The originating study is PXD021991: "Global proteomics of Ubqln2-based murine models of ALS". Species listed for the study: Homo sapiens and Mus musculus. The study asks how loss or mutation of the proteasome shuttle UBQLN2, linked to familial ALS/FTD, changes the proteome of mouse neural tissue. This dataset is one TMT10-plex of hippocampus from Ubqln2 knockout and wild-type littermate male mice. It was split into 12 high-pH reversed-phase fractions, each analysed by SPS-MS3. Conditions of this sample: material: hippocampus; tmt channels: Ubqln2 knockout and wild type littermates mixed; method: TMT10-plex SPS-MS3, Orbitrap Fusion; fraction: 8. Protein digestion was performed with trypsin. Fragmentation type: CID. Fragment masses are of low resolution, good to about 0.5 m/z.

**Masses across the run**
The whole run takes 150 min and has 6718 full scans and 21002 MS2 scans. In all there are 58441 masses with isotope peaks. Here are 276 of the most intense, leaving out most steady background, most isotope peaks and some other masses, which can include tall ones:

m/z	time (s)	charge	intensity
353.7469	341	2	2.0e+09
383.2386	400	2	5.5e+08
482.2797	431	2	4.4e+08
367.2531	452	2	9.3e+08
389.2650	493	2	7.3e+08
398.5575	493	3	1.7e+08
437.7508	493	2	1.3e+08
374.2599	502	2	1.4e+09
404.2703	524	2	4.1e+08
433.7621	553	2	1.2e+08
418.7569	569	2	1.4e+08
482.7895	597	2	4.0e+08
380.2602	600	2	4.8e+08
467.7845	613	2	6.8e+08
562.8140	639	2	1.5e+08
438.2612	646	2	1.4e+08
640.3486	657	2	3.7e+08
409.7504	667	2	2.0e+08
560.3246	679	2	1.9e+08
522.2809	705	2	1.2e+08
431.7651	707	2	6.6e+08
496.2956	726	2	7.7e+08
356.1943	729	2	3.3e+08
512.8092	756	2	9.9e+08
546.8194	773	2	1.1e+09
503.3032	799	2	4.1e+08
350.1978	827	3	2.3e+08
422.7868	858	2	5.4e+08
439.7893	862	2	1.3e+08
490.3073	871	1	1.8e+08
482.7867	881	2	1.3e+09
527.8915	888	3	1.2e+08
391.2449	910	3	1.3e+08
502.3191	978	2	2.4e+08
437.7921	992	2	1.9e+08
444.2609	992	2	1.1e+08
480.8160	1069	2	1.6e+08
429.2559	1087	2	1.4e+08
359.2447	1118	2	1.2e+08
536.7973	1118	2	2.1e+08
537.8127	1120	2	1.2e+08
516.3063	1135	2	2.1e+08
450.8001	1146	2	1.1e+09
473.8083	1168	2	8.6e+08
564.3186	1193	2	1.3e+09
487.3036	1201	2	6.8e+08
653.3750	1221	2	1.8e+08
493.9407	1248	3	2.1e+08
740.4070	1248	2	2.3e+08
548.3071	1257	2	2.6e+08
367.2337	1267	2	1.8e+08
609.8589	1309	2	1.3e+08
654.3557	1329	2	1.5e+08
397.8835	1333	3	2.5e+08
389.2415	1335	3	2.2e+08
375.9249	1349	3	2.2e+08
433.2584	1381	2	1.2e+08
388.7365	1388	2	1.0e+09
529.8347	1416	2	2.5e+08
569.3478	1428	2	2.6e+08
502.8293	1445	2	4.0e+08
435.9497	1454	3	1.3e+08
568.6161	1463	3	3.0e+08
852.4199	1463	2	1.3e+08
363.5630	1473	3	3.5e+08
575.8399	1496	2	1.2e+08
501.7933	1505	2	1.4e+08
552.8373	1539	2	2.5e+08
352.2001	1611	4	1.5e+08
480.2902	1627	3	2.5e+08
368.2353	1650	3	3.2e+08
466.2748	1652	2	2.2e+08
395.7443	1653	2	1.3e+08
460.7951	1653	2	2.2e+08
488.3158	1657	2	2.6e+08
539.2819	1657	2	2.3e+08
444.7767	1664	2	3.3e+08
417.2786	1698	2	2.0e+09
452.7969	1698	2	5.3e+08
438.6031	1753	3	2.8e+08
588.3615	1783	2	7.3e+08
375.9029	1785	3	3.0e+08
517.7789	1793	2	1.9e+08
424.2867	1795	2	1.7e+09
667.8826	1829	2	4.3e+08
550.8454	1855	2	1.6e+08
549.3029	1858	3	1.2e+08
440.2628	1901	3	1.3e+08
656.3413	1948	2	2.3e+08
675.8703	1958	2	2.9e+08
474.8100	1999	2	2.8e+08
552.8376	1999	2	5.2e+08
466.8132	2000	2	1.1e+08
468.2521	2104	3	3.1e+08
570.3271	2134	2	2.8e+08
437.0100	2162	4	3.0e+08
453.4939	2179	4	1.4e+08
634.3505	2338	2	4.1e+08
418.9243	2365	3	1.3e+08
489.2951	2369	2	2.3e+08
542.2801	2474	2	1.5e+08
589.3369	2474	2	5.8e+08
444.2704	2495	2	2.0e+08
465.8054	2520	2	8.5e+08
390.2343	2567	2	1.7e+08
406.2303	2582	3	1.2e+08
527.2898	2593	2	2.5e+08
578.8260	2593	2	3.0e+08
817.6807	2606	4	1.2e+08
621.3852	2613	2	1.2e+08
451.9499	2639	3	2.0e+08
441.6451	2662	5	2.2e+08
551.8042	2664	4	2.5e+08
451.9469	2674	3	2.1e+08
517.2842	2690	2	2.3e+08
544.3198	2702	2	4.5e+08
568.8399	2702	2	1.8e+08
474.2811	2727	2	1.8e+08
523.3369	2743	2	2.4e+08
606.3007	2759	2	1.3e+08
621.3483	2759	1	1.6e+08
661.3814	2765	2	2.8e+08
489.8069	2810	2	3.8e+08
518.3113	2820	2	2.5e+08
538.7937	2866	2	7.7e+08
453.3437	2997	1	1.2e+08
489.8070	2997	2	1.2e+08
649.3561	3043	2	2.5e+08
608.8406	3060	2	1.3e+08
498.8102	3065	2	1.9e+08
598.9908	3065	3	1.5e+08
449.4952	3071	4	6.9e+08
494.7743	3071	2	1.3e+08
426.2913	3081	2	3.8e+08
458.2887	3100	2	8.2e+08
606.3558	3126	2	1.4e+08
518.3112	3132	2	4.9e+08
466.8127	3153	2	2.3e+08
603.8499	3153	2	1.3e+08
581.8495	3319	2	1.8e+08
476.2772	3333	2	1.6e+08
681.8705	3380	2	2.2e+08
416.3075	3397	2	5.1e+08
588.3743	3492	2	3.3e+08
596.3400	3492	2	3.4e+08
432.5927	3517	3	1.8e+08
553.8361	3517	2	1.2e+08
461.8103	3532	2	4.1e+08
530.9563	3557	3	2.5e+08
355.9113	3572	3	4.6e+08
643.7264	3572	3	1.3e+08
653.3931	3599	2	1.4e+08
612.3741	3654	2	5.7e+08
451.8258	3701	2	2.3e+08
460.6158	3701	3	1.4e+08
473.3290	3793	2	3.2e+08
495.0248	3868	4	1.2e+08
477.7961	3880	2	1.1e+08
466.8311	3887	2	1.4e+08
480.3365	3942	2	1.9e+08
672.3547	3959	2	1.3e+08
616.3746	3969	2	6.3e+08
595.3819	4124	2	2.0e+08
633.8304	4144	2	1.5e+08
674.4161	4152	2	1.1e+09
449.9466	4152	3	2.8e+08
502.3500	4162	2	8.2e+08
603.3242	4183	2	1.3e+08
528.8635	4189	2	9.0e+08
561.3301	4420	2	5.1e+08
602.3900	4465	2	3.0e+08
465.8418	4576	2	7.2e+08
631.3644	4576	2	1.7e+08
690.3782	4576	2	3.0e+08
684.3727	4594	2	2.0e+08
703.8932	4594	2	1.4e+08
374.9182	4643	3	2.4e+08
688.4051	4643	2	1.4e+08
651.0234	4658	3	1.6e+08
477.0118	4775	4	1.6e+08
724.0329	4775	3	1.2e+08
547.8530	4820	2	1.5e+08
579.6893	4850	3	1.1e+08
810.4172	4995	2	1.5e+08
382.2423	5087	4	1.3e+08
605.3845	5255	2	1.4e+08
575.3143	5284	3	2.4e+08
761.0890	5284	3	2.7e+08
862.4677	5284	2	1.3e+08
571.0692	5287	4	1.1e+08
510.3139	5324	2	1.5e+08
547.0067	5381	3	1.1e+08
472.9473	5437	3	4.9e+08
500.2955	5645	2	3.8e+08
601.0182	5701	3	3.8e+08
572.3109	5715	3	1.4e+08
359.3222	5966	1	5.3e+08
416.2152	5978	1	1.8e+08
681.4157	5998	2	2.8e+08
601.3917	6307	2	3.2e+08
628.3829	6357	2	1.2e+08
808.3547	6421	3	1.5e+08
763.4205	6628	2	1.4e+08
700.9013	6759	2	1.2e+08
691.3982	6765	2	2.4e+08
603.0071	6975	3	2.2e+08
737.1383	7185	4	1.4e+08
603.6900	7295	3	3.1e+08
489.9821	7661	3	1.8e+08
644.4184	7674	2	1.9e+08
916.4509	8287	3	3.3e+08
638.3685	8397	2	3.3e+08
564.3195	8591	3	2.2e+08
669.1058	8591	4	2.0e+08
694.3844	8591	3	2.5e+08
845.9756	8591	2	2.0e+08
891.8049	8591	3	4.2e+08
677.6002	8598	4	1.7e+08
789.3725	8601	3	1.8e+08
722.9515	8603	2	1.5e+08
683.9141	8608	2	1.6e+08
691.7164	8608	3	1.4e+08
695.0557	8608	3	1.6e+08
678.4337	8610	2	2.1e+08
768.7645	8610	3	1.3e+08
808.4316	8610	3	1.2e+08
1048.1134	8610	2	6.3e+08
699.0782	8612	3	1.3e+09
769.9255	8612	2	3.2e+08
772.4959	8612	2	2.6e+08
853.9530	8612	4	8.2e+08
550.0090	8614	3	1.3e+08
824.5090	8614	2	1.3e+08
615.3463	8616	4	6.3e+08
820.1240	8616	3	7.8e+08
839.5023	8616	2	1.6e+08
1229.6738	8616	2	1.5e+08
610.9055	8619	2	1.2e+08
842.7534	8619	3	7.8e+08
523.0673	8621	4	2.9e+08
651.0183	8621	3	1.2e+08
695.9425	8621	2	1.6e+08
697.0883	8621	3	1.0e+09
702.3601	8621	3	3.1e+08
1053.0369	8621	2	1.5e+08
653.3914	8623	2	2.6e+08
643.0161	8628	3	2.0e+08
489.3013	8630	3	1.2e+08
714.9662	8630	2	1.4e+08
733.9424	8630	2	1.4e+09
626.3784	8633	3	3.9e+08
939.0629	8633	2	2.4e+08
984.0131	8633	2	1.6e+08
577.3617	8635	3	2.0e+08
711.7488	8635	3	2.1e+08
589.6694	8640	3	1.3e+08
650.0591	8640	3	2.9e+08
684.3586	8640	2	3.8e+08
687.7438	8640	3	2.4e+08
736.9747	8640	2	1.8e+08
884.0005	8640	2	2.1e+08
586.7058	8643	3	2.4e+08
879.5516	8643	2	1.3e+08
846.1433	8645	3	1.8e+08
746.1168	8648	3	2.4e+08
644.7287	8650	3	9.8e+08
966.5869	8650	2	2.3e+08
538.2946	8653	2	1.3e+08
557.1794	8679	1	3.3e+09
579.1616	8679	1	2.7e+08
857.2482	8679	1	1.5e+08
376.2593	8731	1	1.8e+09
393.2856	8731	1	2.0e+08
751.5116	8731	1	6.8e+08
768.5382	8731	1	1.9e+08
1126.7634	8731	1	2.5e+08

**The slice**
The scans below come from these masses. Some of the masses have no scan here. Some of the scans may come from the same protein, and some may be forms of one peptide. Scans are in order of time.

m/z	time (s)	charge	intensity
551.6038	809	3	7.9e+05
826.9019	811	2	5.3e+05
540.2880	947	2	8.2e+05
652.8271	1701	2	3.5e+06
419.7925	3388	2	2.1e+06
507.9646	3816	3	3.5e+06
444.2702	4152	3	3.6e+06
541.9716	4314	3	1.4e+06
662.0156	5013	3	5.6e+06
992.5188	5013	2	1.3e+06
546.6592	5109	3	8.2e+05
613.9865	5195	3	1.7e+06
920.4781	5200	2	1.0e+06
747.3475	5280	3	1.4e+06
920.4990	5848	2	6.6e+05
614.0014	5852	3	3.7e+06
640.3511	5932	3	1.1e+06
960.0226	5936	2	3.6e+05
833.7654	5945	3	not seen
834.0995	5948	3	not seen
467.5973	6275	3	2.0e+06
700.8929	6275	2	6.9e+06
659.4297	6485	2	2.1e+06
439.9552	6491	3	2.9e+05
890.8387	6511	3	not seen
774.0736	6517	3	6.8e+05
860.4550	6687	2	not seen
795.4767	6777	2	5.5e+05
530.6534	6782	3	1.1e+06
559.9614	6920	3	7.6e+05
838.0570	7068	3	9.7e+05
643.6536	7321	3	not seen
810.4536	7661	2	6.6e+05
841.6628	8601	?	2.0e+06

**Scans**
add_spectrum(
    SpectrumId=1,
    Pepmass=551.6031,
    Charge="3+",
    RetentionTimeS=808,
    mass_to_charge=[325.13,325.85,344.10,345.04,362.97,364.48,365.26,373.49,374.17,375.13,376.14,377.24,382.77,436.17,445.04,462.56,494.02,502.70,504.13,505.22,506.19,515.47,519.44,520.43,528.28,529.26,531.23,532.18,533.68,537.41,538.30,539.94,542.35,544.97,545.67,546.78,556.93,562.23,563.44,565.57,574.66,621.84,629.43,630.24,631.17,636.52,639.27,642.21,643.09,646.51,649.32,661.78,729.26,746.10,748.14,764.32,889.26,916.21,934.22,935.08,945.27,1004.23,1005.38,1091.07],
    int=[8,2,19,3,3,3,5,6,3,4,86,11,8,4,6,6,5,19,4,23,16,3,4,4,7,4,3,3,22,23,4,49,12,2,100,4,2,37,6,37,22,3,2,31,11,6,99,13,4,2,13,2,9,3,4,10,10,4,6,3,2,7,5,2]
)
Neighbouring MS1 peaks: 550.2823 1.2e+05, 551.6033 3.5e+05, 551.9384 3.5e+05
Putative peptide: (tmt)-NPSNSC(cam)DSGEK(tmt) [99%]
From: Nonsense-mediated mRNA decay factor SMG7 (Smg7, Q5RJH6)
Marked peaks: 325.13 [y4++], 344.10 [b1], 376.14 [y1], 377.24 [y1 iso1], 382.77 [y5++], 502.70 [b7++], 505.22 [y2], 528.28 [b3], 537.41 [b8-H2O++], 545.67 [prec-H2O+++], 562.23 [y3], 565.57 [b9-H2O++], 574.66 [b9++], 630.24 [b10-H2O++], 639.27 [b10++], 642.21 [b4], 643.09 [b4 iso1], 649.32 [y4], 729.26 [b5], 764.32 [y5], 889.26 [b6], 1004.23 [b7], 1005.38 [b7 iso1]

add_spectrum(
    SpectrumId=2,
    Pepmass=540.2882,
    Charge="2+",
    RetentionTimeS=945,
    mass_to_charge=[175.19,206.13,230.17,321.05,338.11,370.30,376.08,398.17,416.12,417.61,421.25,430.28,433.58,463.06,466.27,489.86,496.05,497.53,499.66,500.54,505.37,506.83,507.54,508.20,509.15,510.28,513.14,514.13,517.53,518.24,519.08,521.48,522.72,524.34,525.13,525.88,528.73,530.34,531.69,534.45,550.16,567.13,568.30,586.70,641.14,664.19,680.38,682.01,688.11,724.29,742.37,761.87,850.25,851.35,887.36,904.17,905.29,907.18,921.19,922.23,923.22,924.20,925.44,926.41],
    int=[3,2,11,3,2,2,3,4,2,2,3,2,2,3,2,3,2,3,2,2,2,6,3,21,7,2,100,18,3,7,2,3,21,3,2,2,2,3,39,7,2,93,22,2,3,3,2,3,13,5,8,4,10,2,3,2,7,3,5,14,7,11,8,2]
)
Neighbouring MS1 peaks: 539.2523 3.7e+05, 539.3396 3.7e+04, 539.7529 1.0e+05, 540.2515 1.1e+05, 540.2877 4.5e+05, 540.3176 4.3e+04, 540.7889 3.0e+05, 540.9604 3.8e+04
Putative peptide: (tmt)-PADAGTYR [99%]
From: Immunoglobulin superfamily member 8 (Igsf8, Q8R366)
Marked peaks: 321.05 [y2-NH3], 398.17 [b2], 513.14 [b3], 514.13 [b3 iso1], 550.16 [y5-NH3], 567.13 [y5], 568.30 [y5 iso1], 641.14 [b5], 664.19 [y6-H2O], 724.29 [b6-H2O], 742.37 [b6], 887.36 [b7-H2O], 905.29 [b7]

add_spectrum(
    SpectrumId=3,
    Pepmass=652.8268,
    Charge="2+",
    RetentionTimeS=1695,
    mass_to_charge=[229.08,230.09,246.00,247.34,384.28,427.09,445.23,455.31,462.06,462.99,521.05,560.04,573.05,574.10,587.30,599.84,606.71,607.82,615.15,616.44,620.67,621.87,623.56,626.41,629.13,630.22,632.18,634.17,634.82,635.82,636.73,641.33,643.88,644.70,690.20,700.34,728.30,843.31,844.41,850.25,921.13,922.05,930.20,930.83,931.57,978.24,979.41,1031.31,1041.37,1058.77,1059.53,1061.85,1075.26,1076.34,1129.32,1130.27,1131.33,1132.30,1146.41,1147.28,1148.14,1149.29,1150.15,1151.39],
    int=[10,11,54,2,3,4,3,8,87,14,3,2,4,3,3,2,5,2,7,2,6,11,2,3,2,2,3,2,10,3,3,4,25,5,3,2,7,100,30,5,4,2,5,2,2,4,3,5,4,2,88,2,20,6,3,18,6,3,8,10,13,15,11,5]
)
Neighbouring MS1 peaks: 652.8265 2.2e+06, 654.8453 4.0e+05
Putative peptide: (tmt)-PGAC(cam)IDSEAR [99%]
From: Semaphorin-4D (Sema4d, O09126)
Marked peaks: 229.08 [y2-NH3], 246.00 [y2], 427.09 [a3], 455.31 [b3], 462.06 [y4], 462.99 [y4 iso1], 560.04 [y5-NH3], 587.30 [a4], 615.15 [b4], 643.88 [prec-H2O++], 690.20 [y6], 700.34 [a5], 728.30 [b5], 843.31 [b6], 844.41 [b6 iso1], 850.25 [y7], 978.24 [y9], 979.41 [y9 iso1], 1041.37 [b8-H2O], 1059.53 [b8], 1130.27 [b9], 1131.33 [b9 iso1]

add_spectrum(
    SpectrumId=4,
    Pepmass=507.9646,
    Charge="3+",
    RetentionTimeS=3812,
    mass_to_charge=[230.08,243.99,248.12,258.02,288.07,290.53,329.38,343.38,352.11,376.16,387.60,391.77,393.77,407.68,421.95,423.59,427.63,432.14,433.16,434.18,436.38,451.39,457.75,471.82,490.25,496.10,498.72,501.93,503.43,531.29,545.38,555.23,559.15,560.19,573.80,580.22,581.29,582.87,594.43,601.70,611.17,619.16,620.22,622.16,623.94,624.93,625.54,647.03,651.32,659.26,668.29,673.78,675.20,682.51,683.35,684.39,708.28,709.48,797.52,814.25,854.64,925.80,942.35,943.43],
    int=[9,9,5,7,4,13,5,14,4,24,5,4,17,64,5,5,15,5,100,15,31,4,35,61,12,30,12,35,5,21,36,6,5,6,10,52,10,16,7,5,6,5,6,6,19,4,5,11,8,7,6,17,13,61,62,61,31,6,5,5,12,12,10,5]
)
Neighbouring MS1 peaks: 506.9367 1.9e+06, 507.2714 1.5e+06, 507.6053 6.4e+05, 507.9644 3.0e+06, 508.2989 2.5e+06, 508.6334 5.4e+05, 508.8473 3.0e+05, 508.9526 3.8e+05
Putative peptide: (tmt)-RELGEGAFGK(tmt) [99%]
From: NT-3 growth factor receptor (Ntrk3, Q6VNS1) (or a close relative)
Marked peaks: 290.53 [y3++], 343.38 [b4++], 376.16 [y1], 407.68 [b5++], 427.63 [b6-NH3++ or b6-H2O++], 433.16 [y2], 434.18 [y2 iso1], 436.38 [b6++], 471.82 [b7++], 501.93 [prec-H2O+++], 545.38 [b8++], 573.80 [b9++], 580.22 [y3], 581.29 [y3 iso1], 611.17 [b3-NH3], 651.32 [y4], 668.29 [b4-NH3], 708.28 [y5], 814.25 [b5], 942.35 [b7], 943.43 [b7 iso1]

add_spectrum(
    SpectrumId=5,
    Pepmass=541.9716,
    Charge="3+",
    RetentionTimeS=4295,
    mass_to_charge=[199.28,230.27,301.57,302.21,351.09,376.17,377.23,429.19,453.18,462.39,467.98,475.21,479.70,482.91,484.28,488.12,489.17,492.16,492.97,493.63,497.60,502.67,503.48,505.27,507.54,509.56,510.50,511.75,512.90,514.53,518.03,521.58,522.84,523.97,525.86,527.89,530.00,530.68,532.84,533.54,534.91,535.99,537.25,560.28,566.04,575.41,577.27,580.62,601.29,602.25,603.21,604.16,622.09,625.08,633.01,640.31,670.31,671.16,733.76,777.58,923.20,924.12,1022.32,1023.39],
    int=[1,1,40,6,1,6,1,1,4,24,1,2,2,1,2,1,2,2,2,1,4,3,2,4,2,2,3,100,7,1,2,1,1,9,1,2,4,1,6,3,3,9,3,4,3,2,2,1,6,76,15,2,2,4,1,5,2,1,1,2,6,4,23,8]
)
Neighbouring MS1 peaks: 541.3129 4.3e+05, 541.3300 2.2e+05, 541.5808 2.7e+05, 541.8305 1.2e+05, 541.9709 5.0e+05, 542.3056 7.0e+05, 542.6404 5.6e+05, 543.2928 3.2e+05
Putative peptide: (tmt)-EPPSPADVPEK(tmt) [99%]
From: Phosphofurin acidic cluster sorting protein 2 (Pacs2, Q3V3Q7)
Marked peaks: 301.57 [y3++], 376.17 [y1], 377.23 [y1 iso1], 453.18 [b7-H2O++], 462.39 [b7++], 502.67 [b8-H2O++], 505.27 [y2], 511.75 [b8++], 560.28 [b9++], 602.25 [y3], 603.21 [y3 iso1], 640.31 [b4], 923.20 [b7], 924.12 [b7 iso1], 1022.32 [b8], 1023.39 [b8 iso1]

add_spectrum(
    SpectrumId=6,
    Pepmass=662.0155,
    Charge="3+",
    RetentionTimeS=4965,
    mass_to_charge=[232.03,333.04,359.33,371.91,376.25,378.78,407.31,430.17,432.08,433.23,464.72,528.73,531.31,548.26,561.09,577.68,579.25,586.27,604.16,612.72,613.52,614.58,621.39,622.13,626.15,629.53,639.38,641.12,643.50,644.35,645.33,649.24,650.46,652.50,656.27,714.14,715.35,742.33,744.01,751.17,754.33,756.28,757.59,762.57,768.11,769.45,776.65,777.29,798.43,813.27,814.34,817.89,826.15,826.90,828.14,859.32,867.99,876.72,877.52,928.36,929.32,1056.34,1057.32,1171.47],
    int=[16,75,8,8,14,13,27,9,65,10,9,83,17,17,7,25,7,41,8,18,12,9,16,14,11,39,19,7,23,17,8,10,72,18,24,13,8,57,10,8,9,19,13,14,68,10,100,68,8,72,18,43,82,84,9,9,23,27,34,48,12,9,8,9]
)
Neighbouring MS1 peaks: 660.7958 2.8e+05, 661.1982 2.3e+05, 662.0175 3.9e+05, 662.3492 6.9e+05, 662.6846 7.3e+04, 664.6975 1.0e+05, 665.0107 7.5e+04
Putative peptide: (tmt)-INDAVANEDGPQVVTGR [99%]
From: Membrane-associated phosphatidylinositol transfer protein 2 (Pitpnm2, Q6ZPQ6)
Marked peaks: 232.03 [y2], 333.04 [y3], 378.78 [y7++], 407.31 [y8++], 432.08 [y4], 433.23 [y4 iso1], 464.72 [y9++], 528.73 [b8++], 531.31 [y5], 586.27 [y11++ or b9++], 612.72 [y12-H2O++], 622.13 [y12++], 626.15 [b4-NH3], 641.12 [y6-H2O], 656.27 [prec-H2O+++], 742.33 [b5], 756.28 [y7], 776.65 [b13++], 813.27 [y8 or b6], 826.90 [b14++], 867.99 [b15-H2O++], 876.72 [b15++], 928.36 [y9], 929.32 [y9 iso1], 1056.34 [b8], 1171.47 [y11 or b9]

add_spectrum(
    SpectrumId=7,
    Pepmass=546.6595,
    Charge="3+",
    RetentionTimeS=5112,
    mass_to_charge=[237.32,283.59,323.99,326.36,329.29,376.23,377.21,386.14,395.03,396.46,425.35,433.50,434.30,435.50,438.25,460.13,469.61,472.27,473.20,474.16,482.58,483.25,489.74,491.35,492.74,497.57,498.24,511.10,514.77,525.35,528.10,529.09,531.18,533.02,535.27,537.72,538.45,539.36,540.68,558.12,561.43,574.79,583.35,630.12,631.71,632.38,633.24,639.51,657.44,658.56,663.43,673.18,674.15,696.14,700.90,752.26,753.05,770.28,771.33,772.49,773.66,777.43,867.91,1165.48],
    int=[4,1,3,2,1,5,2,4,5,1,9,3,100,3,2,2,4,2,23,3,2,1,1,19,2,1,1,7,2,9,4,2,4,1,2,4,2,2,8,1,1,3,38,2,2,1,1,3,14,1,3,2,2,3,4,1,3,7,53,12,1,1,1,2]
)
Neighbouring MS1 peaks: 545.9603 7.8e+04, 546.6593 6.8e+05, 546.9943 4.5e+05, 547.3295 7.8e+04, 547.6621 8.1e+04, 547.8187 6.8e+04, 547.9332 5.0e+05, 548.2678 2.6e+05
Putative peptide: (tmt)-LQSVNPPEAPK(tmt) [99%]
From: G-patch domain and KOW motifs-containing protein (Gpkow, Q56A08)
Marked peaks: 237.32 [y2++], 376.23 [y1], 425.35 [y6-H2O++], 434.30 [y6++], 473.20 [y2], 491.35 [y7++], 583.35 [b9++], 657.44 [b4], 658.56 [b4 iso1], 770.28 [y5], 771.33 [b5], 772.49 [b5 iso1]

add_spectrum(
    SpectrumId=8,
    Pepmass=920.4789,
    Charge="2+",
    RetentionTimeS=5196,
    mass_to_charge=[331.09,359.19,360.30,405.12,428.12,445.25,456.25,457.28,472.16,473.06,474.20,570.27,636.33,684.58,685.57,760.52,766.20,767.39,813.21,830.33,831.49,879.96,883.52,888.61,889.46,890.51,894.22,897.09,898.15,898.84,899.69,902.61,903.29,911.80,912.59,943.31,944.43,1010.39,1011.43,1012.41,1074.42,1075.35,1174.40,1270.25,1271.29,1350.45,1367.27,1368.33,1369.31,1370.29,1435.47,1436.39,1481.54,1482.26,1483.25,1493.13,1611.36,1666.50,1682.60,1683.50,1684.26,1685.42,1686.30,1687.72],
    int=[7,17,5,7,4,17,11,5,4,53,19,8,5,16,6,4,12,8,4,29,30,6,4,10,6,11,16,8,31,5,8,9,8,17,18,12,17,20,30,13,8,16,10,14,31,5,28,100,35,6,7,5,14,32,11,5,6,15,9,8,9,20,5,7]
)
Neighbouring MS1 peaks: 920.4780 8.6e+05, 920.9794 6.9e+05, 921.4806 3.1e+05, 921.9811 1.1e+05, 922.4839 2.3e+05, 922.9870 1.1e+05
Putative peptide: (tmt)-ENPPVMLPAQETER [99%]
From: Chaperone Ric-8A (Ric8a, Q3TIR3)
Marked peaks: 331.09 [a1], 359.19 [b1], 360.30 [b1 iso1], 405.12 [y3], 445.25 [a2], 456.25 [b2-NH3], 472.16 [y8++], 473.06 [b2], 474.20 [b2 iso1], 570.27 [b3], 684.58 [y12++], 766.20 [b5], 813.21 [y7-NH3], 830.33 [y7], 897.09 [b6], 943.31 [y8], 1010.39 [b7], 1074.42 [y9], 1270.25 [y11], 1350.45 [y12-NH3], 1435.47 [b11], 1436.39 [b11 iso1], 1481.54 [y13]

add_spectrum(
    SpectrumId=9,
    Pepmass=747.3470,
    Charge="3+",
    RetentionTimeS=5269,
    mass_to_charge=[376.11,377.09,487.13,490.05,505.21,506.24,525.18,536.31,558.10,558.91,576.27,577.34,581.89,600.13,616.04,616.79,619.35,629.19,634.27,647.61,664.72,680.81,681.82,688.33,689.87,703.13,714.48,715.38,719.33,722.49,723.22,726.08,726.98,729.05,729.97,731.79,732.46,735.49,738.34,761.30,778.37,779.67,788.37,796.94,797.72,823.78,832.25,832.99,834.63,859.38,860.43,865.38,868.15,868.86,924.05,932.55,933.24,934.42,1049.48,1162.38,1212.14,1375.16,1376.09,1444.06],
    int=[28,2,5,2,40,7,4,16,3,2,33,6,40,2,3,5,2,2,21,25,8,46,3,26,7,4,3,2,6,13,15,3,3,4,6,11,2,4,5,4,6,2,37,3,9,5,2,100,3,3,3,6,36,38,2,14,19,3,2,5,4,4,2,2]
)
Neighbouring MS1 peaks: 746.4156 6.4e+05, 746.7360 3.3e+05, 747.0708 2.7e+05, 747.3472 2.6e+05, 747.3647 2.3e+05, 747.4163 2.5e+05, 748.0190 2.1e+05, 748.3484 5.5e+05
Putative peptide: (tmt)-TEFDSC(cam)DQYSMAAEK(tmt) [99%]
From: Brefeldin A-inhibited guanine nucleotide-exchange protein 3 (Arfgef3, Q3UGY8)
Marked peaks: 376.11 [y1], 377.09 [y1 iso1], 505.21 [y2], 506.24 [y2 iso1], 576.27 [y3], 577.34 [y3 iso1], 647.61 [y4], 688.33 [b9++], 722.49 [b4 or b10-H2O++], 731.79 [b10++], 761.30 [y5-NH3], 778.37 [y5], 788.37 [b11-H2O++], 797.72 [b11++], 832.99 [b12++], 865.38 [y6], 868.86 [b13++], 933.24 [b14++]

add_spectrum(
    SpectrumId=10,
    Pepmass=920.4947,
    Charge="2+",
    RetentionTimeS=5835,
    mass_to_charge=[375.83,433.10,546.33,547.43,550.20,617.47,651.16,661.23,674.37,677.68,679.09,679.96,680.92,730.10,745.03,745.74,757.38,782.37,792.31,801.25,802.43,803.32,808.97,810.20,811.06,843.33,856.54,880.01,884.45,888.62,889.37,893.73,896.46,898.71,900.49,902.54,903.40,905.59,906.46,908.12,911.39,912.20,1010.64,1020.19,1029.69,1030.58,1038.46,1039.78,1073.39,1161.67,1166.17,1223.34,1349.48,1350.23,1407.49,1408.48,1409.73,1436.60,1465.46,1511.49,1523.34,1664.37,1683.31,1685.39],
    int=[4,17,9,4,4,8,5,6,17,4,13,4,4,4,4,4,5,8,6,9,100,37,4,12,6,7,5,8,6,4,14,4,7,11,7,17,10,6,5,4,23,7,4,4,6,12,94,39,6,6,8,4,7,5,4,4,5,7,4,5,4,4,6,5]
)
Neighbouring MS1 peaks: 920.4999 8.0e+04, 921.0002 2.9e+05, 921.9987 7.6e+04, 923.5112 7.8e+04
Putative peptide: (tmt)-SSSSTMLDGAGALGK(tmt) [99%]
From: Membrane-associated phosphatidylinositol transfer protein 2 (Pitpnm2, Q6ZPQ6)
Marked peaks: 433.10 [y2], 546.33 [y3], 547.43 [y3 iso1], 550.20 [a4], 617.47 [y4], 651.16 [a5], 661.23 [b5-H2O], 674.37 [y5], 679.09 [b5], 679.96 [b5 iso1], 782.37 [a6], 792.31 [b6-H2O], 802.43 [y7], 803.32 [y7 iso1], 810.20 [b6], 811.06 [b6 iso1], 900.49 [y8-NH3], 905.59 [b7-H2O], 911.39 [prec-H2O++], 1030.58 [y9], 1038.46 [b8], 1161.67 [y10], 1223.34 [b11], 1407.49 [b13], 1408.48 [b13 iso1]

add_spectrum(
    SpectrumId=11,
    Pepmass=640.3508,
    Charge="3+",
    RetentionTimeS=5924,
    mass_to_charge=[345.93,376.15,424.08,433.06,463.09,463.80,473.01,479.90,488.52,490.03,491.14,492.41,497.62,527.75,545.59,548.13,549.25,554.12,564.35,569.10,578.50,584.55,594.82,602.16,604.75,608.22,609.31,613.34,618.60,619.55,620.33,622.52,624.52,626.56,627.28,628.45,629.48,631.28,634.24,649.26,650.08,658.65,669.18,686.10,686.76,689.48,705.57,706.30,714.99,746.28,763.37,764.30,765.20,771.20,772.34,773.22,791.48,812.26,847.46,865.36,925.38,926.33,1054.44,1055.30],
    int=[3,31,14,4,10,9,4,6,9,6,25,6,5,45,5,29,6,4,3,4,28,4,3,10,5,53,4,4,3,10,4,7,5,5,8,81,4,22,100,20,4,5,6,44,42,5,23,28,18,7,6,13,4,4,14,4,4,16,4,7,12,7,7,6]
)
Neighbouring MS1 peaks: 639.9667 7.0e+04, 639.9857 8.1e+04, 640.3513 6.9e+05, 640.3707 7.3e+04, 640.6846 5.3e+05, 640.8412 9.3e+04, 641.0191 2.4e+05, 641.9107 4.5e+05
Putative peptide: (tmt)-GVSEPLLETDTGDK(tmt) [99%]
From: Lysosomal alpha-mannosidase (Man2b1, O09159)
Marked peaks: 376.15 [y1], 463.09 [b7++], 491.14 [y2], 497.62 [y7++], 527.75 [b8++], 548.13 [y3], 549.25 [y3 iso1], 554.12 [y8++], 578.50 [b9++], 602.16 [b4], 631.28 [y4-H2O], 634.24 [prec-H2O+++], 649.26 [y4], 650.08 [y4 iso1], 686.10 [b11++], 714.99 [b12++ or y11-H2O++], 746.28 [y5-H2O], 764.30 [y5], 765.20 [y5 iso1], 772.34 [b13++], 812.26 [b6], 865.36 [y6], 925.38 [b7], 926.33 [b7 iso1], 1054.44 [b8], 1055.30 [b8 iso1]

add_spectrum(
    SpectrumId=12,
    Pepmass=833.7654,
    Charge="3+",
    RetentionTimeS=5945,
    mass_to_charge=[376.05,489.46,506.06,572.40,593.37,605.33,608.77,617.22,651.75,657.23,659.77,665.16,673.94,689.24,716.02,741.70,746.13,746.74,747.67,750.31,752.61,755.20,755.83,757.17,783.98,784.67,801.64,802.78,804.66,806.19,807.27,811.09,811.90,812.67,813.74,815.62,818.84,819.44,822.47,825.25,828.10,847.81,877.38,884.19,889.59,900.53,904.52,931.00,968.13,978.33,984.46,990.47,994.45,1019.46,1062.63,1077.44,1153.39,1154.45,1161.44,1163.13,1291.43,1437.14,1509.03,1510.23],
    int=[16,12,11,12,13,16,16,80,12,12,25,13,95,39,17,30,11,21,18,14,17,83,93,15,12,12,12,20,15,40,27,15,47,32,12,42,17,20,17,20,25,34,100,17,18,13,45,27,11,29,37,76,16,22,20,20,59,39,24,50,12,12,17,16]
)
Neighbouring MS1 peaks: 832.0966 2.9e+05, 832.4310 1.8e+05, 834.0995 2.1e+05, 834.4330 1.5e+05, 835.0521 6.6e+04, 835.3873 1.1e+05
Putative peptide: (tmt)-RFVSQTNGNLYIANVESSDR [99%]
From: Contactin-1 (Cntn1, P12960)
Marked peaks: 593.37 [y5], 617.22 [b9++], 673.94 [b10++], 755.83 [b11++], 806.19 [y7], 811.90 [b12++], 819.44 [a5], 828.10 [prec-H2O+++], 847.81 [b13++], 877.38 [y8], 904.52 [b14++], 984.46 [y18++], 990.47 [y9], 1062.63 [b7], 1153.39 [y10], 1154.45 [y10 iso1], 1163.13 [b19++]

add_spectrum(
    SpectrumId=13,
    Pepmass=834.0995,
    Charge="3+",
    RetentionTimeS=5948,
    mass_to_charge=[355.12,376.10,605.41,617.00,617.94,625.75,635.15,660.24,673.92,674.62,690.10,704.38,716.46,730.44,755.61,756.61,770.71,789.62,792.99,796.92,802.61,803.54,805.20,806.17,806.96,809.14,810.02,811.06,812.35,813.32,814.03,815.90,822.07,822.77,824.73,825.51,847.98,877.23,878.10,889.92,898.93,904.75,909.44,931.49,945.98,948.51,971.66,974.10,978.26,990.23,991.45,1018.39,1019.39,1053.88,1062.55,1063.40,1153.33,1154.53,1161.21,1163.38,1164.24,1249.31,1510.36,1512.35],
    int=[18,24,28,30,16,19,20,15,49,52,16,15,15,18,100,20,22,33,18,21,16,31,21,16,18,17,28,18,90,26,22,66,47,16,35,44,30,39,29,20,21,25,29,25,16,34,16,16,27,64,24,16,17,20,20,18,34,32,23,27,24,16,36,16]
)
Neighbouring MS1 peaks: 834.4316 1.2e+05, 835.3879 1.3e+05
Putative peptide: (tmt)-RFVSQTNGNLYIANVESSDR with an M+1 precursor [95%]
From: Contactin-1 (Cntn1, P12960)
Marked peaks: 673.92 [b10++], 755.61 [b11++], 812.35 [b12++], 877.23 [y8], 904.75 [b14++], 948.51 [b6], 990.23 [y9], 1018.39 [b16++], 1062.55 [b7], 1153.33 [y10], 1163.38 [b19++]

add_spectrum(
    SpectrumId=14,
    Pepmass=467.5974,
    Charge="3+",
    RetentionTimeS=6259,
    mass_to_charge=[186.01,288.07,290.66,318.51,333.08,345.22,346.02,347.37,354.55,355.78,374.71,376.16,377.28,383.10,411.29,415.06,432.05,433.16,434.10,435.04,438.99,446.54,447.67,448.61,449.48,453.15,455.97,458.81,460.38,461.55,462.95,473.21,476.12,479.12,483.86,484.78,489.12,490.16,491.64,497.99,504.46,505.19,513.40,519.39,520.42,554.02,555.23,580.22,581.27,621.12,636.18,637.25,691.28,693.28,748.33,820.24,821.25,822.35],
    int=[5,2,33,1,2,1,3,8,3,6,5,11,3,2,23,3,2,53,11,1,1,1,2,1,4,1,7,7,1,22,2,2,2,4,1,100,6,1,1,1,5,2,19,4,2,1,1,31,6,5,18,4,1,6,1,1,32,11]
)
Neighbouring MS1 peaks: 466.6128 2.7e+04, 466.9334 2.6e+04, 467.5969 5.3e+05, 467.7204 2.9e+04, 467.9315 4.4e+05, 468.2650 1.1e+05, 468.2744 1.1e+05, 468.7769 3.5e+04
Putative peptide: (tmt)-QMFGQFGK(tmt) [99%]
From: RNA binding protein fox-1 homolog 1 (Rbfox1, A0AAQ4VMW2) (or a close relative)
Marked peaks: 290.66 [y3++], 354.55 [y4++], 376.16 [y1], 377.28 [y1 iso1], 383.10 [y5++], 411.29 [b5++], 433.16 [y2], 434.10 [y2 iso1], 461.55 [prec-H2O+++], 484.78 [b6++], 489.12 [b2], 490.16 [b2 iso1], 513.40 [b7++], 580.22 [y3], 581.27 [y3 iso1], 636.18 [b3], 637.25 [b3 iso1], 693.28 [b4], 821.25 [b5], 822.35 [b5 iso1]

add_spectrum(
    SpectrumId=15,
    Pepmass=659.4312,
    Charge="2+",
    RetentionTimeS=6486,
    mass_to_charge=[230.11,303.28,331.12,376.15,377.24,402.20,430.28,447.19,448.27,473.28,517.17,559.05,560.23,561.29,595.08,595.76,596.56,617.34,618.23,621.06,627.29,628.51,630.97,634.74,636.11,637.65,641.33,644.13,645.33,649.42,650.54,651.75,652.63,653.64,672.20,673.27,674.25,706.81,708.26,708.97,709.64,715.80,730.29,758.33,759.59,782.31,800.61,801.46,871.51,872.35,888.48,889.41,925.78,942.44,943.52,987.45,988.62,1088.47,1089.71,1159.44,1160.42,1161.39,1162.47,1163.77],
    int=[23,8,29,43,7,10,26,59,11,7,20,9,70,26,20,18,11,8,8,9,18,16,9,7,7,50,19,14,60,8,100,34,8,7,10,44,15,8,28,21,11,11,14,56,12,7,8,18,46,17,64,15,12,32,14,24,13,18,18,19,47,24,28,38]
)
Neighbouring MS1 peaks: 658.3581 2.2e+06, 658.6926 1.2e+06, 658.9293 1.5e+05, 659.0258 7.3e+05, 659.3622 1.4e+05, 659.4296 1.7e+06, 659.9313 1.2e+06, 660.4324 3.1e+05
Putative peptide: (tmt)-TVSQLLAK(tmt) [99%]
From: Semaphorin-4D (Sema4d, O09126)
Marked peaks: 303.28 [a1], 331.12 [b1], 376.15 [y1], 377.24 [y1 iso1], 402.20 [a2], 430.28 [b2], 447.19 [y2], 448.27 [y2 iso1], 517.17 [b3], 560.23 [y3], 561.29 [y3 iso1], 627.29 [b4-H2O], 645.33 [b4], 650.54 [prec-H2O++], 673.27 [y4], 674.25 [y4 iso1], 758.33 [b5], 801.46 [y5], 871.51 [b6], 872.35 [b6 iso1], 888.48 [y6], 889.41 [y6 iso1], 942.44 [b7], 943.52 [b7 iso1], 987.45 [y7], 988.62 [y7 iso1]

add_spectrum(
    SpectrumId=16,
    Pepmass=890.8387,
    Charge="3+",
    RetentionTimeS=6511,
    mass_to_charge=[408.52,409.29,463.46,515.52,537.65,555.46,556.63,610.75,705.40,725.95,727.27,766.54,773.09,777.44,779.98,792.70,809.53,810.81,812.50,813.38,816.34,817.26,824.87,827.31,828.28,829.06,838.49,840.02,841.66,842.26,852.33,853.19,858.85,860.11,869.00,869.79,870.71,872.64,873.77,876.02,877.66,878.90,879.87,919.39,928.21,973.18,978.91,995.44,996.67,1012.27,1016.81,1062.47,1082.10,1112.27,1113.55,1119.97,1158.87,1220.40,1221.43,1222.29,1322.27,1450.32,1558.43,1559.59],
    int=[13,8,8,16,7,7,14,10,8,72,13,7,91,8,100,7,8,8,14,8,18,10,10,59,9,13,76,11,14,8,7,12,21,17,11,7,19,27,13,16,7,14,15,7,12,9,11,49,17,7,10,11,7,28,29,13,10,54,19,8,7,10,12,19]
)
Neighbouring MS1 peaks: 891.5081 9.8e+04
Putative peptide: (tmt)-TALPTGPQPQPQLPAQPQSQK(tmt) [90%]
From: KH homology domain-containing protein 4 (Khdc4, Q3TCX3)
Marked peaks: 556.63 [y8++], 610.75 [b10++], 725.95 [y11++], 779.98 [b13++], 816.34 [y5], 817.26 [y5 iso1], 838.49 [y13++], 928.21 [b16++], 995.44 [b8], 1112.27 [y8], 1220.40 [b10], 1221.43 [b10 iso1]

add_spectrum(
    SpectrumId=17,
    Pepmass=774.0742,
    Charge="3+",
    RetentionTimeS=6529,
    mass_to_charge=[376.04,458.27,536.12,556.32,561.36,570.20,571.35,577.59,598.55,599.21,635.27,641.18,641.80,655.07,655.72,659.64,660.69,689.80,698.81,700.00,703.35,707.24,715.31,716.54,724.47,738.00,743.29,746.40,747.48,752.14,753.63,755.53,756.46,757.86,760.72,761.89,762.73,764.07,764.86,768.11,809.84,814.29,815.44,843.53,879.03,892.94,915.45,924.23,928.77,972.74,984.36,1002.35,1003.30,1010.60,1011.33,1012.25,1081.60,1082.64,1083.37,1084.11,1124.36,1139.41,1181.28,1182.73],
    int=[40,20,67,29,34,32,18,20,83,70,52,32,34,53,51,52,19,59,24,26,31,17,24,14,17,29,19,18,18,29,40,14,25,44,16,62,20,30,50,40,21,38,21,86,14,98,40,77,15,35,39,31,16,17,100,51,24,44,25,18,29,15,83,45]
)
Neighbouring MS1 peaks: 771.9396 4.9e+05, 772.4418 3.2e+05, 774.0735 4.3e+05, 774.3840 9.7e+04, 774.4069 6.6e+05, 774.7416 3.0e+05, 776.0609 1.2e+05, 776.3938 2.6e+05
Putative peptide: (tmt)-EVLSGVTSHGLSC(cam)EVC(cam)K(tmt) [99%]
From: Diacylglycerol kinase delta (Dgkd, E9PUQ8)
Marked peaks: 376.04 [y1], 458.27 [b2 or b7++], 536.12 [y2], 570.20 [b9++], 598.55 [b10++], 635.27 [y3], 655.72 [b11++], 659.64 [y9++], 698.81 [b12++], 703.35 [y10++], 715.31 [b5], 753.63 [y11++], 764.07 [y4], 768.11 [prec-H2O+++], 814.29 [b6], 815.44 [b6 iso1], 843.53 [b14++], 892.94 [b15++], 915.45 [b7], 924.23 [y5], 972.74 [b16++], 1002.35 [b8], 1003.30 [b8 iso1], 1011.33 [y6], 1012.25 [y6 iso1], 1124.36 [y7], 1139.41 [b9], 1181.28 [y8]

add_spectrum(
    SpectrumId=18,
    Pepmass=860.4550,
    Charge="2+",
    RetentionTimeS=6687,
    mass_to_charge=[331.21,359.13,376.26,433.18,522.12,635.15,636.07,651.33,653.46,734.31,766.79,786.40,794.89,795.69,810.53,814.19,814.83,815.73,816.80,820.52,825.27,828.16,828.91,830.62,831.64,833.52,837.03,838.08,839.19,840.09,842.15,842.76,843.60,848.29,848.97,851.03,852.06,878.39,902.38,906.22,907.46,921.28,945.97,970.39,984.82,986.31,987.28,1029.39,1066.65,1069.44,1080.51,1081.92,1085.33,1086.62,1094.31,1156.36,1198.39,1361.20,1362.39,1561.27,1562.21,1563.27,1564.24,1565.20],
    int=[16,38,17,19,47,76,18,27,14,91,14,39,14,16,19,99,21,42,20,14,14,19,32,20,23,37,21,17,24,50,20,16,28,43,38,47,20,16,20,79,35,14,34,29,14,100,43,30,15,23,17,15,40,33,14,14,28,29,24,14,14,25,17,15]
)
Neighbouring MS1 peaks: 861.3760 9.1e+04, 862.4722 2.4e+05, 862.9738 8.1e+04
Putative peptide: (tmt)-EYLVGDYSMGK(tmt) [99%]
From: Brefeldin A-inhibited guanine nucleotide-exchange protein 3 (Arfgef3, Q3UGY8)
Marked peaks: 359.13 [b1], 433.18 [y2], 522.12 [b2], 635.15 [b3], 636.07 [b3 iso1], 734.31 [b4], 814.19 [y5], 851.03 [prec-H2O++], 906.22 [b6], 986.31 [y7], 987.28 [y7 iso1], 1069.44 [b7], 1085.33 [y8], 1156.36 [b8], 1198.39 [y9]

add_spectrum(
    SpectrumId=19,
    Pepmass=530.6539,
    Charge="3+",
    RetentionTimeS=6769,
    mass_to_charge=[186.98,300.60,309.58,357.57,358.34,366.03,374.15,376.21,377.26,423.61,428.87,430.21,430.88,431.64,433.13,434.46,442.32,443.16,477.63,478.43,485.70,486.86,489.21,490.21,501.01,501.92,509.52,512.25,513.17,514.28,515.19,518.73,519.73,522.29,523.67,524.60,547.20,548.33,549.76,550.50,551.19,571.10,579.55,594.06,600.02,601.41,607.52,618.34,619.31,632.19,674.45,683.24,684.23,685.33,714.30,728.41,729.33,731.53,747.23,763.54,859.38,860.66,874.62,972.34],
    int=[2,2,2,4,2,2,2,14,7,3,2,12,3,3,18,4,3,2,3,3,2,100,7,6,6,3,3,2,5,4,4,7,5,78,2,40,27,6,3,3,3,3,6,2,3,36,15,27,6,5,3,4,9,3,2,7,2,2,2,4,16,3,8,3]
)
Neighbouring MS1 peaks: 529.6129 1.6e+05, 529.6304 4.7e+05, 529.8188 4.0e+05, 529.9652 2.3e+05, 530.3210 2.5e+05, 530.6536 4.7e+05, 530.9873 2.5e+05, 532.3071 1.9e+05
Putative peptide: (tmt)-LVATNMIANGK(tmt) [99%]
From: WD repeat-containing protein 11 (Wdr11, Q8K1X1)
Marked peaks: 376.21 [y1], 430.21 [b6++], 431.64 [y6++], 433.13 [y2], 442.32 [b2], 486.86 [b7++], 522.29 [b8++], 524.60 [prec-H2O+++], 547.20 [y3], 548.33 [y3 iso1], 607.52 [b10++], 618.34 [y4], 619.31 [y4 iso1], 728.41 [b5], 729.33 [b5 iso1], 859.38 [b6], 972.34 [b7]

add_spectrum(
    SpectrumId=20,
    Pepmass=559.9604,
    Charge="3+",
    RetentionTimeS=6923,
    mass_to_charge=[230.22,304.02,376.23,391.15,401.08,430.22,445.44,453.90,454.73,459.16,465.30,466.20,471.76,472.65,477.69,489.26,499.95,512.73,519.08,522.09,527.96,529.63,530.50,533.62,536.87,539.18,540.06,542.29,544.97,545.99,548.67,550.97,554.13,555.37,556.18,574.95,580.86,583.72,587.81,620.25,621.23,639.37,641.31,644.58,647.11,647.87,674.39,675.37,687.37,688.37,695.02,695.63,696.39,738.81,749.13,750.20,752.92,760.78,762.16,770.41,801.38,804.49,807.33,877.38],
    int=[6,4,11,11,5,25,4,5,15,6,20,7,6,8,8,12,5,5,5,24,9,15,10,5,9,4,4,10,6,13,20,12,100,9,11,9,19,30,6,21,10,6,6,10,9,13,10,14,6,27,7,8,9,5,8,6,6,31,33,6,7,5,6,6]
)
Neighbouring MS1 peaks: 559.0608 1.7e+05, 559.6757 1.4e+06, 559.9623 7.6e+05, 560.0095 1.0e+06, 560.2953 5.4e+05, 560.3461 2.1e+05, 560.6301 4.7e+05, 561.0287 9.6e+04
Putative peptide: (tmt)-VDMLLGAETQSER [99%]
From: Rho guanine nucleotide exchange factor 26 (Arhgef26, D3YYY8)
Marked peaks: 304.02 [y2], 391.15 [y3], 430.22 [b6++ or y8-H2O++], 465.30 [b7++], 519.08 [y4], 529.63 [b8++], 554.13 [prec-H2O+++], 620.25 [y5], 621.23 [y5 iso1], 644.58 [b10++], 675.37 [y12++], 688.37 [b4], 801.38 [b5], 877.38 [y8]

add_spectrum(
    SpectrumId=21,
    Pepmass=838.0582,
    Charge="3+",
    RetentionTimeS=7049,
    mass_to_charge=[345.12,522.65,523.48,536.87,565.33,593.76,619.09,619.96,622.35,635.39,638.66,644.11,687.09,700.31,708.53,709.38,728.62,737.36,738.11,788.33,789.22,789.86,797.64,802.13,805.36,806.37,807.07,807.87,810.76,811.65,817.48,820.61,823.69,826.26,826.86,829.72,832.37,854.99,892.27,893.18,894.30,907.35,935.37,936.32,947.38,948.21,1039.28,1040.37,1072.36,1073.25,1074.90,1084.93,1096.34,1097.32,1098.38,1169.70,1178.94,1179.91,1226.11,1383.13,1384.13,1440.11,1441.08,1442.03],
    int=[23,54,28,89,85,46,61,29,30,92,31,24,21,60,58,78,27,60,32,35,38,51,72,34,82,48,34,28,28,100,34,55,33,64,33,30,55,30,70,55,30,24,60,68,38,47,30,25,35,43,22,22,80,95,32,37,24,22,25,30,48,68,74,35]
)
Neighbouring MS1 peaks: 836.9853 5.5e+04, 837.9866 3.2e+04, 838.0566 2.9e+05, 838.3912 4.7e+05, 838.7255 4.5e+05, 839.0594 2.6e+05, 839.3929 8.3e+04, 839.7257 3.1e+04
Putative peptide: (tmt)-DLLGC(cam)FHGGTEGFSGEGC(cam)QVR [99%]
From: Brefeldin A-inhibited guanine nucleotide-exchange protein 3 (Arfgef3, Q3UGY8)
Marked peaks: 345.12 [b1], 536.87 [b7++], 565.33 [b8++], 593.76 [b9++], 619.09 [y5], 619.96 [y5 iso1], 644.11 [b10++], 737.36 [b12++], 788.33 [b5], 789.22 [y15++], 805.36 [y7], 806.37 [y7 iso1], 810.76 [b13++], 892.27 [y8], 907.35 [a6], 935.37 [b6], 947.38 [b16++], 1039.28 [y9], 1040.37 [y9 iso1], 1072.36 [b7], 1084.93 [y20++], 1096.34 [y10], 1169.70 [b20++]

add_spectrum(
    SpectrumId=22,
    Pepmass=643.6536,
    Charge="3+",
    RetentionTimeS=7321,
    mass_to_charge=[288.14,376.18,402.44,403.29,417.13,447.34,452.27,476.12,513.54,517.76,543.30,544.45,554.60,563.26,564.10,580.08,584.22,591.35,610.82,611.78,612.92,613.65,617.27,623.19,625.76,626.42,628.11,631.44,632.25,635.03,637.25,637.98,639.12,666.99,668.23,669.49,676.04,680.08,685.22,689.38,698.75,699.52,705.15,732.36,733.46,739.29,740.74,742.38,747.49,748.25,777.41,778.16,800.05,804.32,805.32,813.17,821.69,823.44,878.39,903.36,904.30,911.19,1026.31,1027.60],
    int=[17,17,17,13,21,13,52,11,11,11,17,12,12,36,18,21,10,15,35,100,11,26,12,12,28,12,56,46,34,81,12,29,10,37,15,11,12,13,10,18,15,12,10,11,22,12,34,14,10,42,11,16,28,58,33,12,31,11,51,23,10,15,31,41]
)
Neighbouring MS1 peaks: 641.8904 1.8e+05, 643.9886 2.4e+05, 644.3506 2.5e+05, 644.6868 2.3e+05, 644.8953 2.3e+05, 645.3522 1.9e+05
Putative peptide: (tmt)-VFDGGVVDDESYEIR [99%]
From: cGMP-dependent 3',5'-cyclic phosphodiesterase (Pde2a, Q922S4)
Marked peaks: 288.14 [y2], 417.13 [y3], 452.27 [b7++], 476.12 [b2], 513.54 [y8++], 563.26 [a3 or y9++], 580.08 [y4], 591.35 [b3], 631.44 [b10++], 804.32 [b6], 805.32 [b6 iso1], 821.69 [b13++], 878.39 [b14++], 903.36 [b7], 904.30 [b7 iso1], 911.19 [y7], 1026.31 [y8]

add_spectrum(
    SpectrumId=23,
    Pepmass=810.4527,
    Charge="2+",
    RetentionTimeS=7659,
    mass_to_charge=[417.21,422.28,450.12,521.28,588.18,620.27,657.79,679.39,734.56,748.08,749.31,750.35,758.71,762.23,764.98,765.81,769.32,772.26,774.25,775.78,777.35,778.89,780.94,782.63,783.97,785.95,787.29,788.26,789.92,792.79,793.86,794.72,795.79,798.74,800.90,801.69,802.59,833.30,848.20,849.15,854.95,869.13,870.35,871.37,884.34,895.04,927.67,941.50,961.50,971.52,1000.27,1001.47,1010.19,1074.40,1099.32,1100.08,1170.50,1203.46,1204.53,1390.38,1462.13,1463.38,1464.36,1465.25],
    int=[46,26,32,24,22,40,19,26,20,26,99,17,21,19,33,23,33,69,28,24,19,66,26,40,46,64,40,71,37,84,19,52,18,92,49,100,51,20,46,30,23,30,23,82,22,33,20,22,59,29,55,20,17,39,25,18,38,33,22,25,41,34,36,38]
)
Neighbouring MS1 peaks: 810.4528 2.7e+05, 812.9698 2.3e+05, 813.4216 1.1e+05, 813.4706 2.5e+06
Putative peptide: (tmt)-GYAVEVLLEQNR [99%]
From: Constitutive coactivator of peroxisome proliferator-activated receptor gamma (Fam120b, Q6RI63)
Marked peaks: 417.21 [y3], 422.28 [a2], 450.12 [b2], 521.28 [b3], 620.27 [b4], 749.31 [b5], 750.35 [b5 iso1], 772.26 [y6], 801.69 [prec-H2O++], 848.20 [b6], 849.15 [b6 iso1], 871.37 [y7], 961.50 [b7], 1000.27 [y8], 1001.47 [y8 iso1], 1074.40 [b8], 1099.32 [y9], 1170.50 [y10], 1203.46 [b9], 1204.53 [b9 iso1]

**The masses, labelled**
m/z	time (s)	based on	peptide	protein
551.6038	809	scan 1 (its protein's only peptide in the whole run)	(tmt)-NPSNSC(cam)DSGEK(tmt)	Smg7 (rests on one peptide)
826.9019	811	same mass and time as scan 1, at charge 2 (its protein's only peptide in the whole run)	(tmt)-NPSNSC(cam)DSGEK(tmt)	Smg7 (rests on one peptide)
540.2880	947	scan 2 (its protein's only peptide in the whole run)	(tmt)-PADAGTYR	Igsf8 (rests on one peptide)
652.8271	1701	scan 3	(tmt)-PGAC(cam)IDSEAR	Sema4d
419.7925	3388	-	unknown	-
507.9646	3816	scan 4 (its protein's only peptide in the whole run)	(tmt)-RELGEGAFGK(tmt)	Ntrk3 (or a close relative) (rests on one peptide)
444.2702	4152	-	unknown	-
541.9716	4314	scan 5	(tmt)-EPPSPADVPEK(tmt)	Pacs2
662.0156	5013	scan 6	(tmt)-INDAVANEDGPQVVTGR	Pitpnm2
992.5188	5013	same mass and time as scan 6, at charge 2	(tmt)-INDAVANEDGPQVVTGR	Pitpnm2
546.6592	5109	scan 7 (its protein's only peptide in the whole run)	(tmt)-LQSVNPPEAPK(tmt)	Gpkow (rests on one peptide)
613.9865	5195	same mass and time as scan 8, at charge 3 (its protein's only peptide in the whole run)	(tmt)-ENPPVMLPAQETER	Ric8a (rests on one peptide)
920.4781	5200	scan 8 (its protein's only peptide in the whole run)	(tmt)-ENPPVMLPAQETER	Ric8a (rests on one peptide)
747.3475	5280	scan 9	(tmt)-TEFDSC(cam)DQYSMAAEK(tmt)	Arfgef3
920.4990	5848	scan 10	(tmt)-SSSSTMLDGAGALGK(tmt)	Pitpnm2
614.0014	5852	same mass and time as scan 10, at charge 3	(tmt)-SSSSTMLDGAGALGK(tmt)	Pitpnm2
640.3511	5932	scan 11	(tmt)-GVSEPLLETDTGDK(tmt)	Man2b1
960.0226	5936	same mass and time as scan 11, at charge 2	(tmt)-GVSEPLLETDTGDK(tmt)	Man2b1
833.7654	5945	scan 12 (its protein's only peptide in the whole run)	(tmt)-RFVSQTNGNLYIANVESSDR	Cntn1 (rests on one peptide)
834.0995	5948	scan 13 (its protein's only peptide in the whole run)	(tmt)-RFVSQTNGNLYIANVESSDR with an M+1 precursor	Cntn1 (rests on one peptide)
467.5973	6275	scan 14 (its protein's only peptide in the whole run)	(tmt)-QMFGQFGK(tmt)	Rbfox1 (or a close relative) (rests on one peptide)
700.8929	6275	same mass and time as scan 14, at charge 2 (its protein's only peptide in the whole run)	(tmt)-QMFGQFGK(tmt)	Rbfox1 (or a close relative) (rests on one peptide)
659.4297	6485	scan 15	(tmt)-TVSQLLAK(tmt)	Sema4d
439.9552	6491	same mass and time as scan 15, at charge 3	(tmt)-TVSQLLAK(tmt)	Sema4d
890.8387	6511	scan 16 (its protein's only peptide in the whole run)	(tmt)-TALPTGPQPQPQLPAQPQSQK(tmt)	Khdc4 (rests on one peptide)
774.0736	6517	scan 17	(tmt)-EVLSGVTSHGLSC(cam)EVC(cam)K(tmt)	Dgkd
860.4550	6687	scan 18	(tmt)-EYLVGDYSMGK(tmt)	Arfgef3
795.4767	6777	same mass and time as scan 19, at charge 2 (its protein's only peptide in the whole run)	(tmt)-LVATNMIANGK(tmt)	Wdr11 (rests on one peptide)
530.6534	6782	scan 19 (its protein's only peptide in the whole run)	(tmt)-LVATNMIANGK(tmt)	Wdr11 (rests on one peptide)
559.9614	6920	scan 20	(tmt)-VDMLLGAETQSER	Arhgef26
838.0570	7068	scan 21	(tmt)-DLLGC(cam)FHGGTEGFSGEGC(cam)QVR	Arfgef3
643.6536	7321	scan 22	(tmt)-VFDGGVVDDESYEIR	Pde2a
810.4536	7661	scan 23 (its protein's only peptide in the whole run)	(tmt)-GYAVEVLLEQNR	Fam120b (rests on one peptide)
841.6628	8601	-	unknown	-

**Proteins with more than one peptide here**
- Scans 3 and 15: 2 peptides of Semaphorin-4D (Sema4d, O09126). These scans cover residues 367-376 and 634-641 of its 861 residues.
- Scans 6 and 10: 2 peptides of Membrane-associated phosphatidylinositol transfer protein 2 (Pitpnm2, Q6ZPQ6). These scans cover residues 686-700 and 993-1009 of its 1335 residues.
- Scans 9, 18 and 21: 3 peptides of Brefeldin A-inhibited guanine nucleotide-exchange protein 3 (Arfgef3, Q3UGY8). These scans cover residues 602-616, 1311-1321 and 1619-1639 of its 2170 residues.